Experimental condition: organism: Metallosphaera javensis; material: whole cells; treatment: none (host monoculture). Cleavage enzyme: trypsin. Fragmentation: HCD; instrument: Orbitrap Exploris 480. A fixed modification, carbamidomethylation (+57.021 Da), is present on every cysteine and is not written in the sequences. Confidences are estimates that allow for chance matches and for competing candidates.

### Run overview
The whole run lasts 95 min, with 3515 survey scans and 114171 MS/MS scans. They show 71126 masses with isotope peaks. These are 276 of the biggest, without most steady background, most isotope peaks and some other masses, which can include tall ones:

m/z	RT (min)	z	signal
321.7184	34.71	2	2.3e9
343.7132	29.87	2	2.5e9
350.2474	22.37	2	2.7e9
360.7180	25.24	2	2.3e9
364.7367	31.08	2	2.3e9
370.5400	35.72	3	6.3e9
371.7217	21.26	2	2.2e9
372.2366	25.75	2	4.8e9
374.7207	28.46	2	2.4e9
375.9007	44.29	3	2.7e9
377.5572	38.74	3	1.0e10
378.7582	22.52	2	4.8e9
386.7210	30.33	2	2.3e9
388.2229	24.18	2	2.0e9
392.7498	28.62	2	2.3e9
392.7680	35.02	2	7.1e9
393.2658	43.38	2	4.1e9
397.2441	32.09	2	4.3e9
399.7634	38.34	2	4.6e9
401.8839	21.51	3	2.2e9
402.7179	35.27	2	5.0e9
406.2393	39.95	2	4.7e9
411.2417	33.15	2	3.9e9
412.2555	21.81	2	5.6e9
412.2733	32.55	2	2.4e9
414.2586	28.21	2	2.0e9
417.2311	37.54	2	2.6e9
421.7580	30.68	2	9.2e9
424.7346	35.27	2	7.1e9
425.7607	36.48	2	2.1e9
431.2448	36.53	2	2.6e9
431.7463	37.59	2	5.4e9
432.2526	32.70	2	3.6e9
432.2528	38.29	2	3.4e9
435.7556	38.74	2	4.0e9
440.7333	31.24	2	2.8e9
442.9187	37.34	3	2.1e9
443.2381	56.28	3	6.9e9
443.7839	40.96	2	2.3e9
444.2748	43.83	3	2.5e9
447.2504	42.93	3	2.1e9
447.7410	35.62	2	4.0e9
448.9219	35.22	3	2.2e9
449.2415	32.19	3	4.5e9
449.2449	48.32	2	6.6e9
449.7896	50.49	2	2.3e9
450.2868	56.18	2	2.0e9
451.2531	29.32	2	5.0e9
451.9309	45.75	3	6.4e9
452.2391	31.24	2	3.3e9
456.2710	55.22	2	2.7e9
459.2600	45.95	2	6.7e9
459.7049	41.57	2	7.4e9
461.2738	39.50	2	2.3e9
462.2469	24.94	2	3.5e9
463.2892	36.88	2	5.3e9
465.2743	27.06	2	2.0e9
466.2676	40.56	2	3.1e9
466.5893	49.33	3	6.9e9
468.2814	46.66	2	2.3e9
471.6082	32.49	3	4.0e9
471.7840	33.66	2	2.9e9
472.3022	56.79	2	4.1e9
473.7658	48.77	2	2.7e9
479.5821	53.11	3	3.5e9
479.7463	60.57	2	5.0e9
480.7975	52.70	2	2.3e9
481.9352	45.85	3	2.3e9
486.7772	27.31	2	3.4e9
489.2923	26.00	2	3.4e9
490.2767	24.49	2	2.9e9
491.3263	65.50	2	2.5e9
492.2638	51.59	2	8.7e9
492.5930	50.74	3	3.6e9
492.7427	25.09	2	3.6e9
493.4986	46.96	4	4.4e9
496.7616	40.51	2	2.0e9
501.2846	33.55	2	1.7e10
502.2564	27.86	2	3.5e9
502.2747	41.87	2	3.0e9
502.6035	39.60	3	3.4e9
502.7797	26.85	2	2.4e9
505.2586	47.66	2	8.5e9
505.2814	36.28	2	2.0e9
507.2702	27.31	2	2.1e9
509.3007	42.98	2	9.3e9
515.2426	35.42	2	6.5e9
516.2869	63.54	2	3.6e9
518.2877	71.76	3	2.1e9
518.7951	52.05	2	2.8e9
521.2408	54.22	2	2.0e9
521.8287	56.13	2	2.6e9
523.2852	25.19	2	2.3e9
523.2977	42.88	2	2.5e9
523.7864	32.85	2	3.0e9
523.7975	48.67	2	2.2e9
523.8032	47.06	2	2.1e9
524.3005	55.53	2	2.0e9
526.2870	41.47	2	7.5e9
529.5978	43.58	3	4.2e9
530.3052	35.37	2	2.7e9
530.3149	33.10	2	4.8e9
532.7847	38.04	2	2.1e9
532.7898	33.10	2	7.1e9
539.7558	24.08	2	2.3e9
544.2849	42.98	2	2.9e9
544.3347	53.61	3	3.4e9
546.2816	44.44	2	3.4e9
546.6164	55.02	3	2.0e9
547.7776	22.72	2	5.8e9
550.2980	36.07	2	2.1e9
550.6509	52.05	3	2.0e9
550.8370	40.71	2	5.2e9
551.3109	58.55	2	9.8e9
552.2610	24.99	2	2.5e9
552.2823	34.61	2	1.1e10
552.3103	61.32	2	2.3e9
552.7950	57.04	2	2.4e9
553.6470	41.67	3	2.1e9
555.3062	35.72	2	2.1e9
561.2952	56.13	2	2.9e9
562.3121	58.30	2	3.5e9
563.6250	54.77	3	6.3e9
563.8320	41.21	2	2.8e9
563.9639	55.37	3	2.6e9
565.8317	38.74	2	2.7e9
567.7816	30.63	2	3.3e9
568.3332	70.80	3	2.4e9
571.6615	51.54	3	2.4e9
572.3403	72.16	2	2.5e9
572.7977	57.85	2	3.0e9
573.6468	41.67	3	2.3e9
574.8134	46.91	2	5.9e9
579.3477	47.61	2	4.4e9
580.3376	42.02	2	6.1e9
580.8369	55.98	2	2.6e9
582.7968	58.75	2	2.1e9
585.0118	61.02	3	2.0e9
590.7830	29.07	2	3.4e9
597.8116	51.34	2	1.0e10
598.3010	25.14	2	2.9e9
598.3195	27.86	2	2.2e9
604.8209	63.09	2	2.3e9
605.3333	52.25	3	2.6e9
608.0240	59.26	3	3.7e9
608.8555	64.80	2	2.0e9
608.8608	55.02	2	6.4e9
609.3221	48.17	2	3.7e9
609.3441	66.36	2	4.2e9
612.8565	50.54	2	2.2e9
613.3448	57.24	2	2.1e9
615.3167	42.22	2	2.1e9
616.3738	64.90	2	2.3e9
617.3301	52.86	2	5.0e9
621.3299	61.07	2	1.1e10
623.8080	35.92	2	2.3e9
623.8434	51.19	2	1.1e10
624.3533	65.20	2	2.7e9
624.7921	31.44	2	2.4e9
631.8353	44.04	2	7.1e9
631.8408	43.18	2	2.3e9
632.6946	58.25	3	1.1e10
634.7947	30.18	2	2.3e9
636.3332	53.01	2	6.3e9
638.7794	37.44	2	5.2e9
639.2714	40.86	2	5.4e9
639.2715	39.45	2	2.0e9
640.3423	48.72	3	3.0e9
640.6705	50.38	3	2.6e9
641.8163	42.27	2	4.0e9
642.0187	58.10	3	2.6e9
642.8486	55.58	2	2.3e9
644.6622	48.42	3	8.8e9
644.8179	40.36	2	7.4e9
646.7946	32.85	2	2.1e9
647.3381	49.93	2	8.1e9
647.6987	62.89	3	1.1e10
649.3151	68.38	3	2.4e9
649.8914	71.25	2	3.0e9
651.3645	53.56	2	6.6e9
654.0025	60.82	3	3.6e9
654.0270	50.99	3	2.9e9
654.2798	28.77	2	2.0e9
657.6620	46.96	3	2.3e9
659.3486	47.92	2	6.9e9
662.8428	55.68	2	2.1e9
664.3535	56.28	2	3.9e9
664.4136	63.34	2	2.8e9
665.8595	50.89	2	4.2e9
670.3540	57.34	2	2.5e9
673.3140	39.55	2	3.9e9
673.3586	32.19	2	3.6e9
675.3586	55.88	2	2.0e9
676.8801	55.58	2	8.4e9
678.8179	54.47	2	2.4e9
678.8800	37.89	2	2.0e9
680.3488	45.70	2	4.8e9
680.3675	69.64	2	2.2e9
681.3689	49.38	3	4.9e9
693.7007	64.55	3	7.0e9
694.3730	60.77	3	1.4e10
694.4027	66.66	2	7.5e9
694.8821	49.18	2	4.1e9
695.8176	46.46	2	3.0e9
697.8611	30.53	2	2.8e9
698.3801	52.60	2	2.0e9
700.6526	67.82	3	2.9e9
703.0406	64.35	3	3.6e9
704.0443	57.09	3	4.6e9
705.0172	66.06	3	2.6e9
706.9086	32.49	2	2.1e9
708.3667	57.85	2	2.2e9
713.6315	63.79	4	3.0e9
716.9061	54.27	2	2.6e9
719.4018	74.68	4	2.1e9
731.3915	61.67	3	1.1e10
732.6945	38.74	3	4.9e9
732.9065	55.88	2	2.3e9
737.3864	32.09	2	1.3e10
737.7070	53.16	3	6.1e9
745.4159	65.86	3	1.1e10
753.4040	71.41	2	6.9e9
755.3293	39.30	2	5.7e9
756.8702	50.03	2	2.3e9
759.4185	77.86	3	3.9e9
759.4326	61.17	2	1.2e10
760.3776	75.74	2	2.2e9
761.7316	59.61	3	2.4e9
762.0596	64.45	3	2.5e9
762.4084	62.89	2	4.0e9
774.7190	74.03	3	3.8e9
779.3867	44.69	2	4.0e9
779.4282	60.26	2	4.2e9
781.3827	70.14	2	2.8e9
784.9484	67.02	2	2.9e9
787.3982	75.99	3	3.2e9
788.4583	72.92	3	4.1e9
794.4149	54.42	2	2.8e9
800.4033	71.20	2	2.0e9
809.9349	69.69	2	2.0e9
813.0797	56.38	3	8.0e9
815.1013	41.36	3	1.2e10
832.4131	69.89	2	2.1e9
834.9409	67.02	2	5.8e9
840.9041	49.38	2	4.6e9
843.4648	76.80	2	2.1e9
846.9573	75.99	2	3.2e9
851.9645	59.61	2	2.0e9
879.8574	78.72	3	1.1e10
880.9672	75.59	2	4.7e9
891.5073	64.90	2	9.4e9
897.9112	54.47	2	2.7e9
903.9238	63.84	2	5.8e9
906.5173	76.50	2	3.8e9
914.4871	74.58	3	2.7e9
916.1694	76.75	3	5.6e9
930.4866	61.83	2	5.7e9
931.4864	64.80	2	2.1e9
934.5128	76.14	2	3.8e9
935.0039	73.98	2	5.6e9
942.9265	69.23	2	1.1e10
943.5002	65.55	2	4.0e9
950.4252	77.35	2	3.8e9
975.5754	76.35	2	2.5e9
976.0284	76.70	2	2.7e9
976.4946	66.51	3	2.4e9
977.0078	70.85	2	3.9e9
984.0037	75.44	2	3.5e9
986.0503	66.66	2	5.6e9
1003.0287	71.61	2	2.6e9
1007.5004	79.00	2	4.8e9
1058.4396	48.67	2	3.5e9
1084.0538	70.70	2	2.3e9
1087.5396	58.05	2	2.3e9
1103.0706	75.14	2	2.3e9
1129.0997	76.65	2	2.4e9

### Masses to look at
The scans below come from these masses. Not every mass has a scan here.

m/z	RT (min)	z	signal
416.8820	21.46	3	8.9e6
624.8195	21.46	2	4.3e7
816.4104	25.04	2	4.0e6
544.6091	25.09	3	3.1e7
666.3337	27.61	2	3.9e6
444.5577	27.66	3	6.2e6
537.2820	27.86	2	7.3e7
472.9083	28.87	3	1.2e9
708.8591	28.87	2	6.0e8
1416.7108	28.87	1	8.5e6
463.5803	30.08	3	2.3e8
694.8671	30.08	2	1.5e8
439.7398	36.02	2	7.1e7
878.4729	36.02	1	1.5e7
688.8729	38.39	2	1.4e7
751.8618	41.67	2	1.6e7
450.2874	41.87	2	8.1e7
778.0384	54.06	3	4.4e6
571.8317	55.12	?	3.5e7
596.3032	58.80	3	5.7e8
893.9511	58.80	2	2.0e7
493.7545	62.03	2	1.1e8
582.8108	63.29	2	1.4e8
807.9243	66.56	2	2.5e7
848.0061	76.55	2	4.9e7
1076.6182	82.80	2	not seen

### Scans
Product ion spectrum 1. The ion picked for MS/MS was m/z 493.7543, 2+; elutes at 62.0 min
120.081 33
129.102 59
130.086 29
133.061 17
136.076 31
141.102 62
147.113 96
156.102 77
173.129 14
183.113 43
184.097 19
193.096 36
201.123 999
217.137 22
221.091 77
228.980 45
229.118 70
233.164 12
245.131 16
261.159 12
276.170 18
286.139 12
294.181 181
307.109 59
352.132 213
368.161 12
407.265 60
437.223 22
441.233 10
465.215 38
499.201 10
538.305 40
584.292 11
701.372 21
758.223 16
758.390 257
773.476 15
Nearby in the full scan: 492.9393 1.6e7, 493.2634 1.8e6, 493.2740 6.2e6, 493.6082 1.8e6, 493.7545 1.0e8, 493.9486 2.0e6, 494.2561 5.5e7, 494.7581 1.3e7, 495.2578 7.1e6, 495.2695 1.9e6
Fragment matches:
120.081: imm F
129.102: y1-H2O
130.086: y1-NH3
136.076: imm Y
147.113: y1
193.096: int GY-CO
201.123: a2
217.137: int MI-CO
221.091: int GY
229.118: b2
233.164: int IF-CO
245.131: int MI
261.159: int IF
276.170: y2-H2O
286.139: b3
294.181: y2
352.132: int GYM
407.265: y3
465.215: int IGYM
538.305: y4
701.372: y5
758.390: y6
Peptide call: DIGYMIFK [very strong, 99%]

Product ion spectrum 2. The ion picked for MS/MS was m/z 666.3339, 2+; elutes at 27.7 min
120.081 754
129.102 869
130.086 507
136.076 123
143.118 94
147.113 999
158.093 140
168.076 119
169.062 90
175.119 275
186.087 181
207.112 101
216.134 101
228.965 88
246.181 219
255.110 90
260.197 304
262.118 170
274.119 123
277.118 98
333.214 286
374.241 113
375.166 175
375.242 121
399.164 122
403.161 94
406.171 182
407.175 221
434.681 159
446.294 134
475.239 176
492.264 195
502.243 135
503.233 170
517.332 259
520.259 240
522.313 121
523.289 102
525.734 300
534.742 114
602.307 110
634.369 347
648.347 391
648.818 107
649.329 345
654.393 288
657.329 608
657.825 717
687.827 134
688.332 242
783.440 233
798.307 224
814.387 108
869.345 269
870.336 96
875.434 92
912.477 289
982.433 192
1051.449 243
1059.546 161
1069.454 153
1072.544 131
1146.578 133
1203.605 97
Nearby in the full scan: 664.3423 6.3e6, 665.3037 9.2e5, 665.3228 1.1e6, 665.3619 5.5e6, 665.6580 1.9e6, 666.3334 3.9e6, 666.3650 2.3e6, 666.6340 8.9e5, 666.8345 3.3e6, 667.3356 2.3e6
Fragment matches:
120.081: imm F
129.102: y1-H2O
130.086: y1-NH3
147.113: y1
158.093: a2
168.076: b2-H2O
169.062: b2-NH3
186.087: b2
246.181: y2
255.110: b3-H2O
277.118: int FE
333.214: y3
399.164: b7-H2O²⁺
403.161: b4-NH3
434.681: b8-H2O²⁺
446.294: y4
517.332: y5
534.742: b10-H2O²⁺
602.307: y11²⁺
654.393: y6
657.329: prec-H2O²⁺
657.825: prec-NH3²⁺
783.440: y7
798.307: b7-NH3
869.345: b8-NH3
912.477: y8
982.433: b9-NH3
1059.546: y9
1069.454: b10-NH3
1146.578: y10
1203.605: y11
Peptide call: QGSFEEHALSVK [very strong, 99%]

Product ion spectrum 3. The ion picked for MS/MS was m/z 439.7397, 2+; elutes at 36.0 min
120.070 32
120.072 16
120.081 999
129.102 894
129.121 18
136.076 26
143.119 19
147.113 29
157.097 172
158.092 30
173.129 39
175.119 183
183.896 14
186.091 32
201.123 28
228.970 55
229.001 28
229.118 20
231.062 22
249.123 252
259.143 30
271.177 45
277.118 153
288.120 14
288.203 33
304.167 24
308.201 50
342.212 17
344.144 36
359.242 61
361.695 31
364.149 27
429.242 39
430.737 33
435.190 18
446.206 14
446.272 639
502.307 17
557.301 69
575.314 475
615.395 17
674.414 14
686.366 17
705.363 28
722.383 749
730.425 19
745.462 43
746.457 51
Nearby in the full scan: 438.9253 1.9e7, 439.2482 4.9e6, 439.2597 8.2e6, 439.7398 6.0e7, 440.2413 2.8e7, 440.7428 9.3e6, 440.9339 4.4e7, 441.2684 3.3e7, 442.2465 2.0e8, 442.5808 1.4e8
Fragment matches:
120.081: imm F
129.102: a2
157.097: b2
158.092: y1-NH3
175.119: y1
249.123: int FE-CO
271.177: y2-NH3
277.118: int FE
288.120: int ESA
288.203: y2
304.167: b3
342.212: y3-NH3
359.242: y3
361.695: y6²⁺
364.149: int FES
429.242: y4-NH3
430.737: prec-H2O²⁺
435.190: int FESA
446.272: y4
557.301: y5-H2O
575.314: y5
705.363: y6-NH3
722.383: y6
Peptide call: GVFESALR [very strong, 98%]

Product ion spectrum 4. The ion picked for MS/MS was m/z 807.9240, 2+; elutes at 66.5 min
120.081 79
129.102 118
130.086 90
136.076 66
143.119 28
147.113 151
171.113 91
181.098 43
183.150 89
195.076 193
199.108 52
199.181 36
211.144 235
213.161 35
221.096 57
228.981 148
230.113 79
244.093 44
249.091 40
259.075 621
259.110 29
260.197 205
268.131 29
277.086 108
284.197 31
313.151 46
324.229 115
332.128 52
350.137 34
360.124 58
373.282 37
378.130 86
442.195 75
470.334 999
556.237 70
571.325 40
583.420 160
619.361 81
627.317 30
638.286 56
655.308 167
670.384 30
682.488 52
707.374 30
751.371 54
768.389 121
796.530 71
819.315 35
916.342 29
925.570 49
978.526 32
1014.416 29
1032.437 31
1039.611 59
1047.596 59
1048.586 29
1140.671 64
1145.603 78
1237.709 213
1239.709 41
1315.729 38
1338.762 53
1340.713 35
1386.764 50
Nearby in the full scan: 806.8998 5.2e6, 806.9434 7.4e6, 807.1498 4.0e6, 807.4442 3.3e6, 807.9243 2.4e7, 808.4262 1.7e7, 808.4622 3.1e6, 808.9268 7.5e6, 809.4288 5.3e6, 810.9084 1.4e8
Fragment matches:
129.102: y1-H2O
130.086: y1-NH3
147.113: y1
171.113: int TP-CO
181.098: int TP-H2O
183.150: int IP-CO
199.108: int TP
211.144: int IP
213.161: int VI
244.093: int NE
249.091: a2
259.075: b2-H2O
260.197: y2
277.086: b2
313.151: int PTN
324.229: int IPL
350.137: a3
360.124: b3-H2O
373.282: y3
378.130: b3
442.195: int PTNE
470.334: y4
556.237: int PTNEN
583.420: y5
619.361: y11²⁺
655.308: int PTNENV
682.488: y6
796.530: y7
819.315: b7
916.342: b8-NH3
925.570: y8
1014.416: b9-H2O
1032.437: b9
1039.611: y9
1140.671: y10
1237.709: y11
1338.762: y12
Peptide call: [Acetyl]-SM[Oxidation]TPTNENVIPLIK [very strong, 99%]

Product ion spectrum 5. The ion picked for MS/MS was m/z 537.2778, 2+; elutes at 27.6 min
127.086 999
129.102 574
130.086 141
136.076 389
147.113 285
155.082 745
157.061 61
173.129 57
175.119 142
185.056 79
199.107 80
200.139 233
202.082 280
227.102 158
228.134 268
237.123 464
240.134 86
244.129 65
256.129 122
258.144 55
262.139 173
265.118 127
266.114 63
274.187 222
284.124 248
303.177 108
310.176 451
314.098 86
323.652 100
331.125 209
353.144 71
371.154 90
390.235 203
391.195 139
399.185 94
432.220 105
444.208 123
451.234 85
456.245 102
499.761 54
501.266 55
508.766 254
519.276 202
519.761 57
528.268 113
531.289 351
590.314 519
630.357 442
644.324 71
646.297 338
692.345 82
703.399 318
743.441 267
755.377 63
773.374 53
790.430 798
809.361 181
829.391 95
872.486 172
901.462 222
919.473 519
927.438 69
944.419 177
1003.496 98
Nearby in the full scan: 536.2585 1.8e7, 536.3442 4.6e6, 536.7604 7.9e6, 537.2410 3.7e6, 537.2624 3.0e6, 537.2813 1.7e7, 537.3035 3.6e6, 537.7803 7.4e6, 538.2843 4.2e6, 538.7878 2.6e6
Fragment matches:
127.086: a2
129.102: y1-H2O
130.086: y1-NH3
147.113: y1
155.082: b2
199.107: int PE-CO
227.102: int PE
240.134: int EK-H2O
244.129: y2-H2O
256.129: a3
258.144: int EK
262.139: y2
266.114: b3-H2O
284.124: b3
353.144: b4-H2O
371.154: b4
390.235: y3
444.208: int AEKD
451.234: y8-H2O²⁺
499.761: y9-H2O²⁺
501.266: y4-H2O
508.766: y9²⁺
519.276: y4
528.268: prec-H2O²⁺
590.314: y5
703.399: y6
790.430: y7
901.462: y8-H2O
919.473: y8
927.438: b9
Peptide call: GPESLAEKDK [very strong, 99%]

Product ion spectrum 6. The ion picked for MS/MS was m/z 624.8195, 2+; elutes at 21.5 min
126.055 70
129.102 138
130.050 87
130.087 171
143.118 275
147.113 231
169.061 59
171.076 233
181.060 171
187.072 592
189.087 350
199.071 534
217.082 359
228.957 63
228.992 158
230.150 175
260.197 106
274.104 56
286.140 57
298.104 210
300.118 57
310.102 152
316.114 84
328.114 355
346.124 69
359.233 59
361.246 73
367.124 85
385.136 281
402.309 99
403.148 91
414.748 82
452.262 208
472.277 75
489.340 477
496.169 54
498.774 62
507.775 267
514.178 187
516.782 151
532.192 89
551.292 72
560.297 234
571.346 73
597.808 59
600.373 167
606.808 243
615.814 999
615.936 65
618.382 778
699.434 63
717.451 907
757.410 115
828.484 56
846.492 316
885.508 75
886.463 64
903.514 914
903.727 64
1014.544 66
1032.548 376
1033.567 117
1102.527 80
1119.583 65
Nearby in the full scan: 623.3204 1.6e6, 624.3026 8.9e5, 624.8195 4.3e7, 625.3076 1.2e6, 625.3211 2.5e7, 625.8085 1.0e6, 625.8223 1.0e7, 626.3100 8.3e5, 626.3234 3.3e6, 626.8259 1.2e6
Fragment matches:
129.102: y1-H2O
130.087: y1-NH3
147.113: y1
169.061: int EG-H2O
187.072: int EG
189.087: a2
199.071: b2-H2O
217.082: b2
230.150: int SK[Methyl]
260.197: y2
274.104: int SEG
286.140: int GEV
298.104: int EGE-H2O
316.114: int EGE
328.114: b3-H2O
346.124: b3
359.233: y6²⁺
385.136: b4-H2O
402.309: y3
403.148: b4
414.748: y7-H2O²⁺
452.262: y8²⁺
472.277: int ESK[Methyl]L
489.340: y4
507.775: y9-H2O²⁺
514.178: b5-H2O
516.782: y9²⁺
532.192: b5
551.292: y10-H2O²⁺
560.297: y10²⁺
600.373: y5-H2O
615.814: prec-H2O²⁺
618.382: y5
699.434: y6-H2O
717.451: y6
828.484: y7-H2O
846.492: y7
885.508: y8-H2O
903.514: y8
1014.544: y9-H2O
1032.548: y9
1102.527: b10
1119.583: y10
Peptide call: ESEGEVESK[Methyl]LK [strong, 90%]

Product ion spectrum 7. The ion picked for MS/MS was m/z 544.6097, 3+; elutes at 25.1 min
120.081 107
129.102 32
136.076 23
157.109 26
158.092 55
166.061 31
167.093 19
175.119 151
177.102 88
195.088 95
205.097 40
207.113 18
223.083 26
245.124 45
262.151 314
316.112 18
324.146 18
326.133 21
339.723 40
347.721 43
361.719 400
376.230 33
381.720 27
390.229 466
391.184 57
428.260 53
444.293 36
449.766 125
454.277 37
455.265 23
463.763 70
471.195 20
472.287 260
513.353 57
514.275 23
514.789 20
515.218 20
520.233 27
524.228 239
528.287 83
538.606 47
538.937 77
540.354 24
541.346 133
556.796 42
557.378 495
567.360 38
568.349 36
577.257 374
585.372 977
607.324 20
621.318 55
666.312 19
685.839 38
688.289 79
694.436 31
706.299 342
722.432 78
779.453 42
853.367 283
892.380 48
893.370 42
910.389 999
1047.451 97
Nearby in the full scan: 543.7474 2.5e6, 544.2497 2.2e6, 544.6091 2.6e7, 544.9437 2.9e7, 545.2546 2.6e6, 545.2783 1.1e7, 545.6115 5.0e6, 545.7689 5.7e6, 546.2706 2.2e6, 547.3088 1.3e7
Fragment matches:
120.081: imm F
157.109: y1-H2O
158.092: y1-NH3
167.093: int HG-CO
175.119: y1
177.102: int GF-CO
195.088: int HG
205.097: int GF
245.124: y2-NH3
262.151: y2
316.112: int EGE
361.719: b6²⁺
381.720: b7-NH3²⁺
390.229: b7²⁺
444.293: a4
454.277: b4-H2O
455.265: b4-NH3
463.763: b8²⁺
471.195: int HGFE
472.287: b4
515.218: y9-H2O²⁺
520.233: y4
524.228: y9²⁺
528.287: b9²⁺
538.606: prec-H2O³⁺
538.937: prec-NH3³⁺
556.796: b10²⁺
557.378: a5
567.360: b5-H2O
568.349: b5-NH3
577.257: y5
585.372: b5
621.318: b11²⁺
685.839: b12²⁺
688.289: y6-H2O
694.436: a6
706.299: y6
722.432: b6
779.453: b7
853.367: y7
892.380: y8-H2O
893.370: y8-NH3
910.389: y8
1047.451: y9
Peptide call: RLTTIHGFEGEESR [very strong, 99%]

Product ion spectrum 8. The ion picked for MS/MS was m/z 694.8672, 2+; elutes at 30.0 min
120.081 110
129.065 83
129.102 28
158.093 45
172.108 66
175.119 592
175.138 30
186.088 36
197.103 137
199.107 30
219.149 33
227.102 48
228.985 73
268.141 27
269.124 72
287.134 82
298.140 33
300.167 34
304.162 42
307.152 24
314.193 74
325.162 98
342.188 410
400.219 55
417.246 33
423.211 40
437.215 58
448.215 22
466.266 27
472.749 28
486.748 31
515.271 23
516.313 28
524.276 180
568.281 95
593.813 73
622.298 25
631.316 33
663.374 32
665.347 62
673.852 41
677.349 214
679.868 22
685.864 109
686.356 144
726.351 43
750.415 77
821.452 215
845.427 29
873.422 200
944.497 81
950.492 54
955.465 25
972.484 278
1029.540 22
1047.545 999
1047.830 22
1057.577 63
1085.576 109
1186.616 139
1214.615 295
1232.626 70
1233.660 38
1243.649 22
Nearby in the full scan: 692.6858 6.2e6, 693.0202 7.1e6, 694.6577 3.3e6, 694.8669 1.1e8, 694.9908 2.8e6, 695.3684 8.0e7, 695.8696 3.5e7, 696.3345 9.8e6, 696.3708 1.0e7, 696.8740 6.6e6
Fragment matches:
120.081: imm F
129.065: b2
158.093: a3
175.119: y1
186.088: b3
199.107: int PE-CO
227.102: int PE
287.134: y2-NH3
298.140: int PEA
304.162: y2
314.193: a4
325.162: b4-NH3
342.188: b4
400.219: y3-NH3
417.246: y3
437.215: b9²⁺
486.748: b10²⁺
515.271: y9-H2O²⁺
516.313: y4
524.276: y9²⁺
568.281: b6
593.813: y10-NH3²⁺
622.298: b7-NH3
663.374: y5
685.864: prec-H2O²⁺
686.356: prec-NH3²⁺
726.351: b8
750.415: y6
821.452: y7
845.427: a9
873.422: b9
944.497: a10
950.492: y8
955.465: b10-NH3
972.484: b10
1029.540: y9-H2O
1047.545: y9
1057.577: a11
1085.576: b11
1186.616: y10-NH3
1214.615: b12
1243.649: y11-NH3
Peptide call: GAGRPEASFVIER [very strong, 99%]

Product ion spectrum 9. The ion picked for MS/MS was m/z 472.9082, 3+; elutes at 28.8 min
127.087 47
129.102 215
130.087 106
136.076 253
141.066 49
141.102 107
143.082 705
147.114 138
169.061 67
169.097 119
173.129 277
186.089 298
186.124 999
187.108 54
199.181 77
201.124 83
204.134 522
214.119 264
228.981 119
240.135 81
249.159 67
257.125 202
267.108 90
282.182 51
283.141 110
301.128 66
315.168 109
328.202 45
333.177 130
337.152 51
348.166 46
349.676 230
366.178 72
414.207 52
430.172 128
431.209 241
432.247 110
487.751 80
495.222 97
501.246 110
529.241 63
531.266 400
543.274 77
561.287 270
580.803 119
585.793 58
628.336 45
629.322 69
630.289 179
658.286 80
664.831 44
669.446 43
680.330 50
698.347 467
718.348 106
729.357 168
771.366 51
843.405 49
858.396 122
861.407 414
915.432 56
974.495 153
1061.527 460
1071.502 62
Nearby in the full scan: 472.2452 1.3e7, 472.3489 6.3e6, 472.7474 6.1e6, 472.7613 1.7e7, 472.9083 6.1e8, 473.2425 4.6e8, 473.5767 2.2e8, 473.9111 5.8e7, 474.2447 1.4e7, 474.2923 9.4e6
Fragment matches:
129.102: y1-H2O
130.087: y1-NH3
136.076: imm Y
143.082: b2
147.114: y1
173.129: int SL-CO
186.089: int AN
186.124: y2-H2O
187.108: y2-NH3
201.124: int SL
204.134: y2
214.119: int NV
257.125: b3
267.108: int HE
301.128: int YH
315.168: y3-H2O
333.177: y3
348.166: int HEV-H2O
349.676: y6²⁺
366.178: int HEV
430.172: int YHE
431.209: y7²⁺
432.247: y4
487.751: y8²⁺
495.222: int HEVE
501.246: int SLYH
529.241: int YHEV
531.266: y9²⁺
543.274: y5-H2O
561.287: y5
580.803: y10²⁺
664.831: y12-NH3²⁺
680.330: y6-H2O
698.347: y6
843.405: y7-H2O
861.407: y7
974.495: y8
1061.527: y9
Peptide call: AANVSLYHEVEGK [very strong, 99%]

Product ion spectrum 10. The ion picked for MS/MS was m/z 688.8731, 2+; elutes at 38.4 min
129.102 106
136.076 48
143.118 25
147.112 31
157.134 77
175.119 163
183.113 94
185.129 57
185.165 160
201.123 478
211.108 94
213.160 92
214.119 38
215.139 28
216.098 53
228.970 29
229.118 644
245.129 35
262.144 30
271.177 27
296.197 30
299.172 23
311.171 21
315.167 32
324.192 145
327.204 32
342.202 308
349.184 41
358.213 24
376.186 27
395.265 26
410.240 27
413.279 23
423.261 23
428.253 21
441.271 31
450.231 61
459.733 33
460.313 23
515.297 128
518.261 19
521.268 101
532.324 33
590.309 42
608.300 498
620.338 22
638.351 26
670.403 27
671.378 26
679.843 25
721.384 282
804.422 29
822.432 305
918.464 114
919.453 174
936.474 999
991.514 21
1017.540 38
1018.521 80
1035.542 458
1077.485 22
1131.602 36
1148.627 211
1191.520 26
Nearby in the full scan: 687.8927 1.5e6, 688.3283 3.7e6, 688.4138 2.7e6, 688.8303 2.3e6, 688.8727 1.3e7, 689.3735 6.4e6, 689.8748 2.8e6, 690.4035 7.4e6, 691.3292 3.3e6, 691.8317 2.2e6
Fragment matches:
175.119: y1
185.165: int VL-CO
201.123: a2
211.108: b2-H2O
213.160: int VL
214.119: int VN
215.139: int TI
216.098: int NT
229.118: b2
315.167: int VNT
324.192: b3-H2O
327.204: int LVN
342.202: b3
349.184: y3
413.279: a4
423.261: b4-H2O
428.253: int LVNT
441.271: b4
450.231: y4
459.733: y9-H2O²⁺
521.268: y5
608.300: y6
638.351: b6-H2O
721.384: y7
804.422: y8-H2O
822.432: y8
918.464: y9-H2O
919.453: y9-NH3
936.474: y9
1017.540: y10-H2O
1018.521: y10-NH3
1035.542: y10
1131.602: y11-NH3
1148.627: y11
Peptide call: EVLVNTISATSSR [very strong, 99%]

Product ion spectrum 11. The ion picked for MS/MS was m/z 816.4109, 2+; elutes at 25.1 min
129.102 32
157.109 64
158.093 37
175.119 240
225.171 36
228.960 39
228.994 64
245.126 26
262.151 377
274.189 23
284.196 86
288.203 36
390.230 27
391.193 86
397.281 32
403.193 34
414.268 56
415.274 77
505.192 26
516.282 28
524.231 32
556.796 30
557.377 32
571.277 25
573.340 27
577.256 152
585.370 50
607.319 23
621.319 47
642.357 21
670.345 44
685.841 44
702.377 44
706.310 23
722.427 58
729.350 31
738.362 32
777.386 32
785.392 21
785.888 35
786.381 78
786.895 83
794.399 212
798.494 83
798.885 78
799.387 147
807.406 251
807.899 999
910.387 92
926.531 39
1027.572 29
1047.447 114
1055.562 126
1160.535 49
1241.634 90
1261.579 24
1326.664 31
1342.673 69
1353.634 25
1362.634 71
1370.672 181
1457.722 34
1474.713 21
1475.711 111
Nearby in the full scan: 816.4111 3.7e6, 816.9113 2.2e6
The same neutral mass as scan 7, in a different charge state and at about the same time. Shared peaks include that scan's b12²⁺, y1, y2, y5, y6, y8, y9 and y9²⁺.
Fragment matches:
157.109: y1-H2O
158.093: y1-NH3
175.119: y1
245.126: y2-NH3
262.151: y2
390.230: b7²⁺
391.193: y3
524.231: y9²⁺
556.796: b10²⁺
557.377: a5
577.256: y5
585.370: b5
621.319: b11²⁺
685.841: b12²⁺
706.310: y6
722.427: b6
729.350: b13²⁺
738.362: y13²⁺
807.406: prec-H2O²⁺
807.899: prec-NH3²⁺
910.387: y8
926.531: b8
1027.572: a9
1047.447: y9
1055.562: b9
1160.535: y10
1241.634: b11
1261.579: y11
1342.673: a12
1353.634: b12-NH3
1362.634: y12
1370.672: b12
1457.722: b13
1475.711: y13
Peptide call: RLTTIHGFEGEESR [very strong, 99%]

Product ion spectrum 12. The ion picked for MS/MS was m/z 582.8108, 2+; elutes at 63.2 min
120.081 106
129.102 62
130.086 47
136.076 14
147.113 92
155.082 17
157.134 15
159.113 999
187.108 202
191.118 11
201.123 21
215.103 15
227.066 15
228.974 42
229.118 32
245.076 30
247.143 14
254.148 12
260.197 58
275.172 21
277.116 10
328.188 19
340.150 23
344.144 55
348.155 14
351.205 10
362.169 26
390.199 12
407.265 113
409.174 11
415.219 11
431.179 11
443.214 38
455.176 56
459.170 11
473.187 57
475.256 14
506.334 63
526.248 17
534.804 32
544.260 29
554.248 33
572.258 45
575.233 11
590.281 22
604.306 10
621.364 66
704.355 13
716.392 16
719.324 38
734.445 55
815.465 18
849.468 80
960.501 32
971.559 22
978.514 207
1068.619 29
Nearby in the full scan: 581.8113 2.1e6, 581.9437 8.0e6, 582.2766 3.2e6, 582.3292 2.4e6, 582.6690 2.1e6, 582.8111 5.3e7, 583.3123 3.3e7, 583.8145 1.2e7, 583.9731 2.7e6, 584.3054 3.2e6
Fragment matches:
120.081: imm F
129.102: y1-H2O
130.086: y1-NH3
147.113: y1
159.113: a2
187.108: b2
201.123: int VE-CO
215.103: int DV
227.066: int ED-H2O
229.118: int VE
245.076: int ED
247.143: int VF
260.197: y2
328.188: int LDV
344.144: int VED
362.169: int DVF
407.265: y3
431.179: b4
443.214: int DLDV
473.187: int EDLD
475.256: int LDVF
506.334: y4
526.248: b5-H2O
544.260: b5
621.364: y5
734.445: y6
849.468: y7
960.501: y8-H2O
978.514: y8
Peptide call: SVEDLDVFLK [very strong, 99%]

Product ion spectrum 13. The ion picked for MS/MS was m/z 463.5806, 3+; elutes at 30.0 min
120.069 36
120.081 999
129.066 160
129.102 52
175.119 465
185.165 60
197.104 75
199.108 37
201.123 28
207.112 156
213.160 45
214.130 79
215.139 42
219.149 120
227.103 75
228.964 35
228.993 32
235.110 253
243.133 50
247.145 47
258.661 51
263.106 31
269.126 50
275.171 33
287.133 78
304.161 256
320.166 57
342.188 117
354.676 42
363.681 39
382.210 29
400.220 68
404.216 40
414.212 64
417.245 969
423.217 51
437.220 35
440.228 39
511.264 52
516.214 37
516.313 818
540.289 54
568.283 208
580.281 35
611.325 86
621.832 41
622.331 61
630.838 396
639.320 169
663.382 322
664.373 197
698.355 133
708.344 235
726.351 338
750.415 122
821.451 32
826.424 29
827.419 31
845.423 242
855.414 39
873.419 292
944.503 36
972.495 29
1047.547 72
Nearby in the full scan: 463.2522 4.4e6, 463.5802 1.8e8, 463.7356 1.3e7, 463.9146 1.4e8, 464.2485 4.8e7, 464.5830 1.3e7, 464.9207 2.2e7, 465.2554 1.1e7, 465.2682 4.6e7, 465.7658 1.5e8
The same neutral mass as scan 8, in a different charge state and at about the same time. The peaks in common include that scan's y1, y2, y3, y4, y5, y6, y7 and y9.
Fragment matches:
120.081: imm F
129.066: b2
175.119: y1
185.165: int VI-CO
199.108: int PE-CO
213.160: int VI
214.130: int GR
215.139: int IE-CO
219.149: int FV-CO
227.103: int PE
243.133: int IE
247.145: int FV
258.661: y4²⁺
287.133: y2-NH3
304.161: y2
320.166: b7²⁺
342.188: b4
354.676: b8-H2O²⁺
363.681: b8²⁺
400.220: y3-NH3
417.245: y3
440.228: int GRPE
516.313: y4
540.289: a6
568.283: b6
611.325: a7
621.832: y11-H2O²⁺
622.331: y11-NH3²⁺
630.838: y11²⁺
639.320: b7
663.382: y5
698.355: a8
708.344: b8-H2O
726.351: b8
750.415: y6
821.451: y7
845.423: a9
855.414: b9-H2O
873.419: b9
972.495: b10
1047.547: y9
Peptide call: GAGRPEASFVIER [very strong, 99%]

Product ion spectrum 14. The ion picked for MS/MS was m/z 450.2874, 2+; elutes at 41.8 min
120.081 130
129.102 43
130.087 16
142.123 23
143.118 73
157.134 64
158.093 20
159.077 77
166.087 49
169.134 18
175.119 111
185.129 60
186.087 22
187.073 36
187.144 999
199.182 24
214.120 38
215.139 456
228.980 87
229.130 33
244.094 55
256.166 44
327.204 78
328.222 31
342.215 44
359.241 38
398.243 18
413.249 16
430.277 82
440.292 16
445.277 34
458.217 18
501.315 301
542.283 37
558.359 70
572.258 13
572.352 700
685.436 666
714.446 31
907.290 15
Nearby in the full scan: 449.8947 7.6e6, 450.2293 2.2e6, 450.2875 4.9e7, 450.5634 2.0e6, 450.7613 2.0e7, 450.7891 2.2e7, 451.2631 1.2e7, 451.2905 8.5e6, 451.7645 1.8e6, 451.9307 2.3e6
Fragment matches:
157.134: int IA-CO
158.093: y1-NH3
175.119: y1
185.129: int IA
187.144: a2
214.120: int AAA
215.139: b2
229.130: y2-NH3
256.166: int IAA
327.204: int IAAA
328.222: b3
342.215: y3-NH3
359.241: y3
413.249: y4-NH3
430.277: y4
501.315: y5
572.352: y6
685.436: y7
Peptide call: TLIAAALAR [strong, 95%]

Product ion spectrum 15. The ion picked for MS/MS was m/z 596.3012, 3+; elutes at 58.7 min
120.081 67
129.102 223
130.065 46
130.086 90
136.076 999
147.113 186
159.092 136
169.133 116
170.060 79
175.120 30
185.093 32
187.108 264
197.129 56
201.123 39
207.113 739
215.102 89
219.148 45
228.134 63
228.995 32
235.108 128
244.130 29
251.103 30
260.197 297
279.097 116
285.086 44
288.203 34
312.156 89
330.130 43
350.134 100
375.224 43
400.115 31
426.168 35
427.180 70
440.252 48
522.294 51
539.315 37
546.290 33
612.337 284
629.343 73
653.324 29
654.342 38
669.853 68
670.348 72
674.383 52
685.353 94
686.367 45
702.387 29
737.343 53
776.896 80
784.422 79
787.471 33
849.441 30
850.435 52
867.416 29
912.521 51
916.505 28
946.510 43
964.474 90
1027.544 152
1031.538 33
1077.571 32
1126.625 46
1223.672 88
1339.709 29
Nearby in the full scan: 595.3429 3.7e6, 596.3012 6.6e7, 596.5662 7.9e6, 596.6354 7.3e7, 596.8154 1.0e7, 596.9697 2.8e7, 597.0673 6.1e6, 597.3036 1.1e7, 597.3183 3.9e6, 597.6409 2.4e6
Fragment matches:
159.092: imm W
175.120: y1
288.203: y2
546.290: y4
629.343: y11²⁺
674.383: y5
787.471: y6
916.505: y7
1126.625: y9-NH3
Peptide call: WDDIGGLNEIKEELR [strong, 90%]

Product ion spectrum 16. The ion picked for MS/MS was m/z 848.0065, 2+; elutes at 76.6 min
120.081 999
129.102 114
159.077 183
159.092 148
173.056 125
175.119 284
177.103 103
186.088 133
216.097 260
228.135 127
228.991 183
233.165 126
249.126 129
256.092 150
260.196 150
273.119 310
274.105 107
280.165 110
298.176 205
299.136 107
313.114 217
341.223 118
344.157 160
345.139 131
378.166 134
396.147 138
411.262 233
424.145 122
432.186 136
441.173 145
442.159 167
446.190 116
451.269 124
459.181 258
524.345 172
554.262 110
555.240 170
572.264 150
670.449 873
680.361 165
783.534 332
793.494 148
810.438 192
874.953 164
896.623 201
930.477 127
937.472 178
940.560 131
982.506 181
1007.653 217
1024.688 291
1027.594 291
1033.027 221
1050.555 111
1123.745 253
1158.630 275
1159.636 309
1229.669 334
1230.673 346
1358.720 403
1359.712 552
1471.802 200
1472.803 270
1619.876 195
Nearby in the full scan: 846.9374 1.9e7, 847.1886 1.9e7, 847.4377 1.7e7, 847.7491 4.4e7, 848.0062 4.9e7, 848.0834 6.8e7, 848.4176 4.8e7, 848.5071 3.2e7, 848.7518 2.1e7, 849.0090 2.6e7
Fragment matches:
129.102: y1-H2O
159.077: b2
256.092: b3-NH3
260.196: y2
273.119: b3
344.157: b4
441.173: b5-H2O
442.159: b5-NH3
459.181: b5
554.262: b6-H2O
555.240: b6-NH3
572.264: b6
1123.745: y10
Peptide call: TGNADLIQIIPSLVLK [strong, 90%]

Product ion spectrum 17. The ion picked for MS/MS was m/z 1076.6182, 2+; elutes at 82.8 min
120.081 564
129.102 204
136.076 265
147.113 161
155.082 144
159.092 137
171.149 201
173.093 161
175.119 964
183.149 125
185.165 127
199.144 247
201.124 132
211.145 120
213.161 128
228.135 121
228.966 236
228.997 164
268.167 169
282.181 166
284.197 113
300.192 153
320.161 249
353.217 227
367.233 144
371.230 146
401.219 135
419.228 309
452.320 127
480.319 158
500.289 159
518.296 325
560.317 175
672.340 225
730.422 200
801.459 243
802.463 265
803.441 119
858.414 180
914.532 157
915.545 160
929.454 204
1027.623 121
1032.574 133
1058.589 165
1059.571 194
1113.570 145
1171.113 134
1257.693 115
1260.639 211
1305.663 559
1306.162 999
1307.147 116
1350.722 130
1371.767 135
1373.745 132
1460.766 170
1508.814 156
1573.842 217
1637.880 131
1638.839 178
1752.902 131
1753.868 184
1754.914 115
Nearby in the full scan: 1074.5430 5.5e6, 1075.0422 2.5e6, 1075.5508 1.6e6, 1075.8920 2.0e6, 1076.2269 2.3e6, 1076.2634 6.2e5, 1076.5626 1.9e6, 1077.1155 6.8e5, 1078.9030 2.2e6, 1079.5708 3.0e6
Fragment matches:
120.081: imm F
129.102: y1-H2O
136.076: imm Y
147.113: y1
159.092: imm W
185.165: a2
213.161: b2
268.167: int IGP
367.233: b4
419.228: int SLFA
480.319: b5
672.340: y5
858.414: y6
929.454: y7
1113.570: y9
1260.639: y10
1373.745: y11
1460.766: y12
1573.842: y13
Peptide call: VIGPLVLSLFAIAWYQFSK [very strong, 99%]
Another precursor seems to contribute: VVTAFVPGDGGVNFIDEHDEVIIAGIGGTLGR/3 at m/z 1075.56, with y1 175.119, b2 199.144, b3 300.192, b4 371.230, b5 518.296, y6 560.317, y8 730.422, y9 801.459, y11 1027.623

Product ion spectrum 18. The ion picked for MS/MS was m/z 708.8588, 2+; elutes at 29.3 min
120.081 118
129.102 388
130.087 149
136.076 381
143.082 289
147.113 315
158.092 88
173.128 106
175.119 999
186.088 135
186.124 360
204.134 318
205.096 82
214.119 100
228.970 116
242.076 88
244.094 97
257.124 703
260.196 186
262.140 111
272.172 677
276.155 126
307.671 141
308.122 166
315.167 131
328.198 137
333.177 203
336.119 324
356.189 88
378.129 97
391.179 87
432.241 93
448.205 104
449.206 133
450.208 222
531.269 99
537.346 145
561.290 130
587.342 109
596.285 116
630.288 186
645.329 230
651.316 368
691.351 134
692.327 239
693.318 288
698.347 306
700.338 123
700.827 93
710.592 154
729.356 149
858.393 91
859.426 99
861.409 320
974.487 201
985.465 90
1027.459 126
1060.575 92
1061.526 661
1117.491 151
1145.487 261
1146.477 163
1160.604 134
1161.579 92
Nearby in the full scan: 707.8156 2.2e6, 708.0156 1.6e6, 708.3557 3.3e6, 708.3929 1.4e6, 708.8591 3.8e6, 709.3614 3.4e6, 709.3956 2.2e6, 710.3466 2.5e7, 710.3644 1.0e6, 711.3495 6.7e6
Same neutral mass as scan 9, at another charge and at about the same time. Recurring here: scan 9's y3, y4, y5, y6, y7, y8, y9 and y9²⁺.
Fragment matches:
129.102: y1-H2O
130.087: y1-NH3
136.076: imm Y
143.082: b2
147.113: y1
186.124: y2-H2O
204.134: y2
257.124: b3
315.167: y3-H2O
328.198: a4
333.177: y3
356.189: b4
432.241: y4
531.269: y9²⁺
561.290: y5
698.347: y6
700.338: prec-NH3²⁺
861.409: y7
974.487: y8
985.465: b9
1061.526: y9
1160.604: y10
Peptide call: AANVSLYHEVEGK [very strong, 99%]

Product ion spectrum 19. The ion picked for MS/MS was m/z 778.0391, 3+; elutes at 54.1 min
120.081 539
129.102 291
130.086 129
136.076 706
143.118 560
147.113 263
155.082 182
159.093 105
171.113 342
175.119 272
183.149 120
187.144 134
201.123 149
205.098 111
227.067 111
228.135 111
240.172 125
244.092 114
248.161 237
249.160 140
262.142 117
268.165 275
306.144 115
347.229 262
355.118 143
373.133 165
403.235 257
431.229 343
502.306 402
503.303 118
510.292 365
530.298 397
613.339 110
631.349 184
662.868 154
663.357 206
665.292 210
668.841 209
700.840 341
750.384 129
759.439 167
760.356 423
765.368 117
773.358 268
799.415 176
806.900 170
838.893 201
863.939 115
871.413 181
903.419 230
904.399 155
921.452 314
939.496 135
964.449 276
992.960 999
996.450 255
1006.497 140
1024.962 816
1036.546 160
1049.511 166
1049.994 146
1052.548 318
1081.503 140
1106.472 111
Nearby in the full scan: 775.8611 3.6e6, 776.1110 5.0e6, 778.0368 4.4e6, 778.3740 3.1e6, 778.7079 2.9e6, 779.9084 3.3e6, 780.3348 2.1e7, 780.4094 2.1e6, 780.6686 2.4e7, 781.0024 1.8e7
Fragment matches:
120.081: imm F
143.118: a2
159.093: imm W
171.113: b2
175.119: y1
228.135: int IGG
244.092: int GGE
668.841: y11-CH4SO²⁺
700.840: y11²⁺
765.368: y12²⁺
806.900: y13-CH4SO²⁺
838.893: y13²⁺
903.419: y14²⁺
964.449: y16-CH4SO²⁺
992.960: y17-CH4SO²⁺
996.450: y16²⁺
1024.962: y17²⁺
1049.511: y18-CH4SO²⁺
1081.503: y18²⁺
Peptide call: GLIGGEEFEPEERNPM[Oxidation]IGWR [strong, 90%]

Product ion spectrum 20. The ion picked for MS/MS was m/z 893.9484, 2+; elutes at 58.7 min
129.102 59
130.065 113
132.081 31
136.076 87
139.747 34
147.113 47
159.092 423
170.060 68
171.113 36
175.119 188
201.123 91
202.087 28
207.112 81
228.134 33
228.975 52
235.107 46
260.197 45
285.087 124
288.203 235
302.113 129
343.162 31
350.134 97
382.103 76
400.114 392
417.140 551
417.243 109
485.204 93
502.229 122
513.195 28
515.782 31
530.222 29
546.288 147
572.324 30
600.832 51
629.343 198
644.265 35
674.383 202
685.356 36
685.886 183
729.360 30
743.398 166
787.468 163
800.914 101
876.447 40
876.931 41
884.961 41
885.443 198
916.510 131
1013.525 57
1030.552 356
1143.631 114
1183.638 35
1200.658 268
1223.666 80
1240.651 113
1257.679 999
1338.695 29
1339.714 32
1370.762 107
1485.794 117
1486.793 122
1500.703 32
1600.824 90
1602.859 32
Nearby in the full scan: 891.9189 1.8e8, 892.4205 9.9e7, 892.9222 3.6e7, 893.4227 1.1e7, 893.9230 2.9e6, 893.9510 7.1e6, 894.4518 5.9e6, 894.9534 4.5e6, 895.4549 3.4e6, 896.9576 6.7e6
The same neutral mass as scan 15, in a different charge state and at about the same time. Shared peaks include scan 15's y1, y2, y4, y5, y6, y7 and y11²⁺.
Fragment matches:
159.092: imm W
171.113: int IG
175.119: y1
228.134: int LN
288.203: y2
302.113: b2
343.162: int DIGG
417.140: b3
417.243: y3
502.229: a4
515.782: y8²⁺
530.222: b4
546.288: y4
572.324: y9²⁺
600.832: y10²⁺
629.343: y11²⁺
644.265: b6
674.383: y5
685.886: y12²⁺
743.398: y13²⁺
787.468: y6
800.914: y14²⁺
885.443: prec-NH3²⁺
916.510: y7
1013.525: y8-NH3
1030.552: y8
1143.631: y9
1183.638: y10-NH3
1200.658: y10
1240.651: y11-NH3
1257.679: y11
1370.762: y12
1485.794: y13
1486.793: y13 M+1
1600.824: y14
Peptide call: WDDIGGLNEIKEELR [very strong, 99%]

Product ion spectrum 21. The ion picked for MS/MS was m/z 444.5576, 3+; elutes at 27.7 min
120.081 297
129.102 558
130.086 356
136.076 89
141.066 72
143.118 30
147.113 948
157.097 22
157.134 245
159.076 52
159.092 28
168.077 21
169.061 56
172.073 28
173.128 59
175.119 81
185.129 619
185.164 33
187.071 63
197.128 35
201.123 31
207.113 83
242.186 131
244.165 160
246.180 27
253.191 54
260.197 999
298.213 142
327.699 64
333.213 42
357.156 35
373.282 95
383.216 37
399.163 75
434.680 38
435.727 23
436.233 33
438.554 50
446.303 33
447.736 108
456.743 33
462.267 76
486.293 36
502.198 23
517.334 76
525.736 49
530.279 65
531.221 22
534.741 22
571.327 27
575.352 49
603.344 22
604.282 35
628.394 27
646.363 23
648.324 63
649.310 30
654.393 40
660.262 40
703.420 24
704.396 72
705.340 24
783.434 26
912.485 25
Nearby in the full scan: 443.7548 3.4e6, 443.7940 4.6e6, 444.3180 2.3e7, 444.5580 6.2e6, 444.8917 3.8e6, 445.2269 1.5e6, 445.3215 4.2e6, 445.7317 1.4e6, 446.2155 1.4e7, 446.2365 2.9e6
The same neutral mass as scan 2, at another charge and at about the same time. Shared peaks include scan 2's y1, y2, y3, y4, y5, y6, y7 and y8.
Fragment matches:
120.081: imm F
129.102: y1-H2O
130.086: y1-NH3
147.113: y1
168.077: b2-H2O
169.061: b2-NH3
246.180: y2
327.699: y6²⁺
333.213: y3
383.216: y7-H2O²⁺
399.163: b7-H2O²⁺
434.680: b8-H2O²⁺
438.554: prec-H2O³⁺
446.303: y4
447.736: y8-H2O²⁺
456.743: y8²⁺
517.334: y5
530.279: y9²⁺
531.221: b5-H2O
534.741: b10-H2O²⁺
654.393: y6
660.262: b6-H2O
783.434: y7
912.485: y8
Peptide call: QGSFEEHALSVK [very strong, 99%]

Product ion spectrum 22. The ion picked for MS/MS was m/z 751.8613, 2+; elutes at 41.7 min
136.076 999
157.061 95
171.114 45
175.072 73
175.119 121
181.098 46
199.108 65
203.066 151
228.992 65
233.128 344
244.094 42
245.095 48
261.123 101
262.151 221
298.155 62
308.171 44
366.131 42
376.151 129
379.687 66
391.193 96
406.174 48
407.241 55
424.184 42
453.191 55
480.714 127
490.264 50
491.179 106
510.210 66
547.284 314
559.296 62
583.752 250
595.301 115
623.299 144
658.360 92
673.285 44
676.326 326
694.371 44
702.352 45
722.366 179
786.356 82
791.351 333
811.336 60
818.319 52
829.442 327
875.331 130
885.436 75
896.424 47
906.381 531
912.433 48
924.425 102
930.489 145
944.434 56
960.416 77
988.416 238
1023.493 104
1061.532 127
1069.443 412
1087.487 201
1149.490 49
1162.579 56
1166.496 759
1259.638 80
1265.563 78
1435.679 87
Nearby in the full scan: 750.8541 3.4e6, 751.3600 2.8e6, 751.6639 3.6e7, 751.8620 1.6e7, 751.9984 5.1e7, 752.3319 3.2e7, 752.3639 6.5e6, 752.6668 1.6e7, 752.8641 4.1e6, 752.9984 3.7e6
Fragment matches:
175.119: y1
244.094: b2
391.193: y3
424.184: b4-H2O
829.442: y7
930.489: y8
1061.532: y9
1162.579: y10
1259.638: y11
Peptide call: ENPTMTPVELSER [strong, 90%]
Another precursor seems to contribute: SEYPM[Oxidation]AHGVVPYDDEGVESR/3 at m/z 751.66, with y2 262.151, y4 490.264, y5 547.284, y6 676.326, y7 791.351, y8 906.381, b9 988.416, y9 1069.443, b10 1087.487, y10 1166.496, y11 1265.563

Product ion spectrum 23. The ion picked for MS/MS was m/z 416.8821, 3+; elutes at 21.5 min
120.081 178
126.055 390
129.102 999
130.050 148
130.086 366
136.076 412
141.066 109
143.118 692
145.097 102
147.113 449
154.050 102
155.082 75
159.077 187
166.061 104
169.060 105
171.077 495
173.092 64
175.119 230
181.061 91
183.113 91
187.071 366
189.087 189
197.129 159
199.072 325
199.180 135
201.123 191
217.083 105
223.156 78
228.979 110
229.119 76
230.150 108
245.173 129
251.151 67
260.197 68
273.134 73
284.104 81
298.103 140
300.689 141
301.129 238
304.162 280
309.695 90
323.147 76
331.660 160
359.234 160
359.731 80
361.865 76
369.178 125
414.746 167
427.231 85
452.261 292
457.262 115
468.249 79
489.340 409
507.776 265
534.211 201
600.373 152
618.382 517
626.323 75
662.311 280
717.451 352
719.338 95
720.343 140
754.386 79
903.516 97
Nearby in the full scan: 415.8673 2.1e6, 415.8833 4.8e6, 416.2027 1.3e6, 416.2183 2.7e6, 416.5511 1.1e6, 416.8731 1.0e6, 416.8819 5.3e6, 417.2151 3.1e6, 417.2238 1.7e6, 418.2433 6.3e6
Same neutral mass as scan 6, at another charge and at about the same time. Shared peaks include that scan's b2, y1, y2, y4, y5, y6, y8 and y8²⁺.
Fragment matches:
129.102: y1-H2O
130.086: y1-NH3
147.113: y1
189.087: a2
199.072: b2-H2O
217.083: b2
245.173: y4²⁺
260.197: y2
300.689: y5-H2O²⁺
309.695: y5²⁺
414.746: y7-H2O²⁺
452.261: y8²⁺
489.340: y4
507.776: y9-H2O²⁺
600.373: y5-H2O
618.382: y5
717.451: y6
903.516: y8
Peptide call: ESEGEVESK[Methyl]LK [strong, 85%]

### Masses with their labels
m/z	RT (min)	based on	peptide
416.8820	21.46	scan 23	ESEGEVESK[Methyl]LK
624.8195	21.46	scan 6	ESEGEVESK[Methyl]LK
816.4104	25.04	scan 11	RLTTIHGFEGEESR
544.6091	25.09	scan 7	RLTTIHGFEGEESR
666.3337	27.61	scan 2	QGSFEEHALSVK
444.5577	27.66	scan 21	QGSFEEHALSVK
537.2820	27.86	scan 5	GPESLAEKDK
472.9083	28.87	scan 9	AANVSLYHEVEGK
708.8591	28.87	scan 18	AANVSLYHEVEGK
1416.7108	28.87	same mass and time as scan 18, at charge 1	AANVSLYHEVEGK
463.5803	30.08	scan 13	GAGRPEASFVIER
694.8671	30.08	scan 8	GAGRPEASFVIER
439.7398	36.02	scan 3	GVFESALR
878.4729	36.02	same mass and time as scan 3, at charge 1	GVFESALR
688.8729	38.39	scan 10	EVLVNTISATSSR
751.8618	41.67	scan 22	ENPTMTPVELSER
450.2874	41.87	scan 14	TLIAAALAR
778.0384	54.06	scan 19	GLIGGEEFEPEERNPM[Oxidation]IGWR
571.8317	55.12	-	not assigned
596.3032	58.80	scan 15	WDDIGGLNEIKEELR
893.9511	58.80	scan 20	WDDIGGLNEIKEELR
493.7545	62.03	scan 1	DIGYMIFK
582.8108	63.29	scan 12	SVEDLDVFLK
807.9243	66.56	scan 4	[Acetyl]-SM[Oxidation]TPTNENVIPLIK
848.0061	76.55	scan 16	TGNADLIQIIPSLVLK
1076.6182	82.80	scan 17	VIGPLVLSLFAIAWYQFSK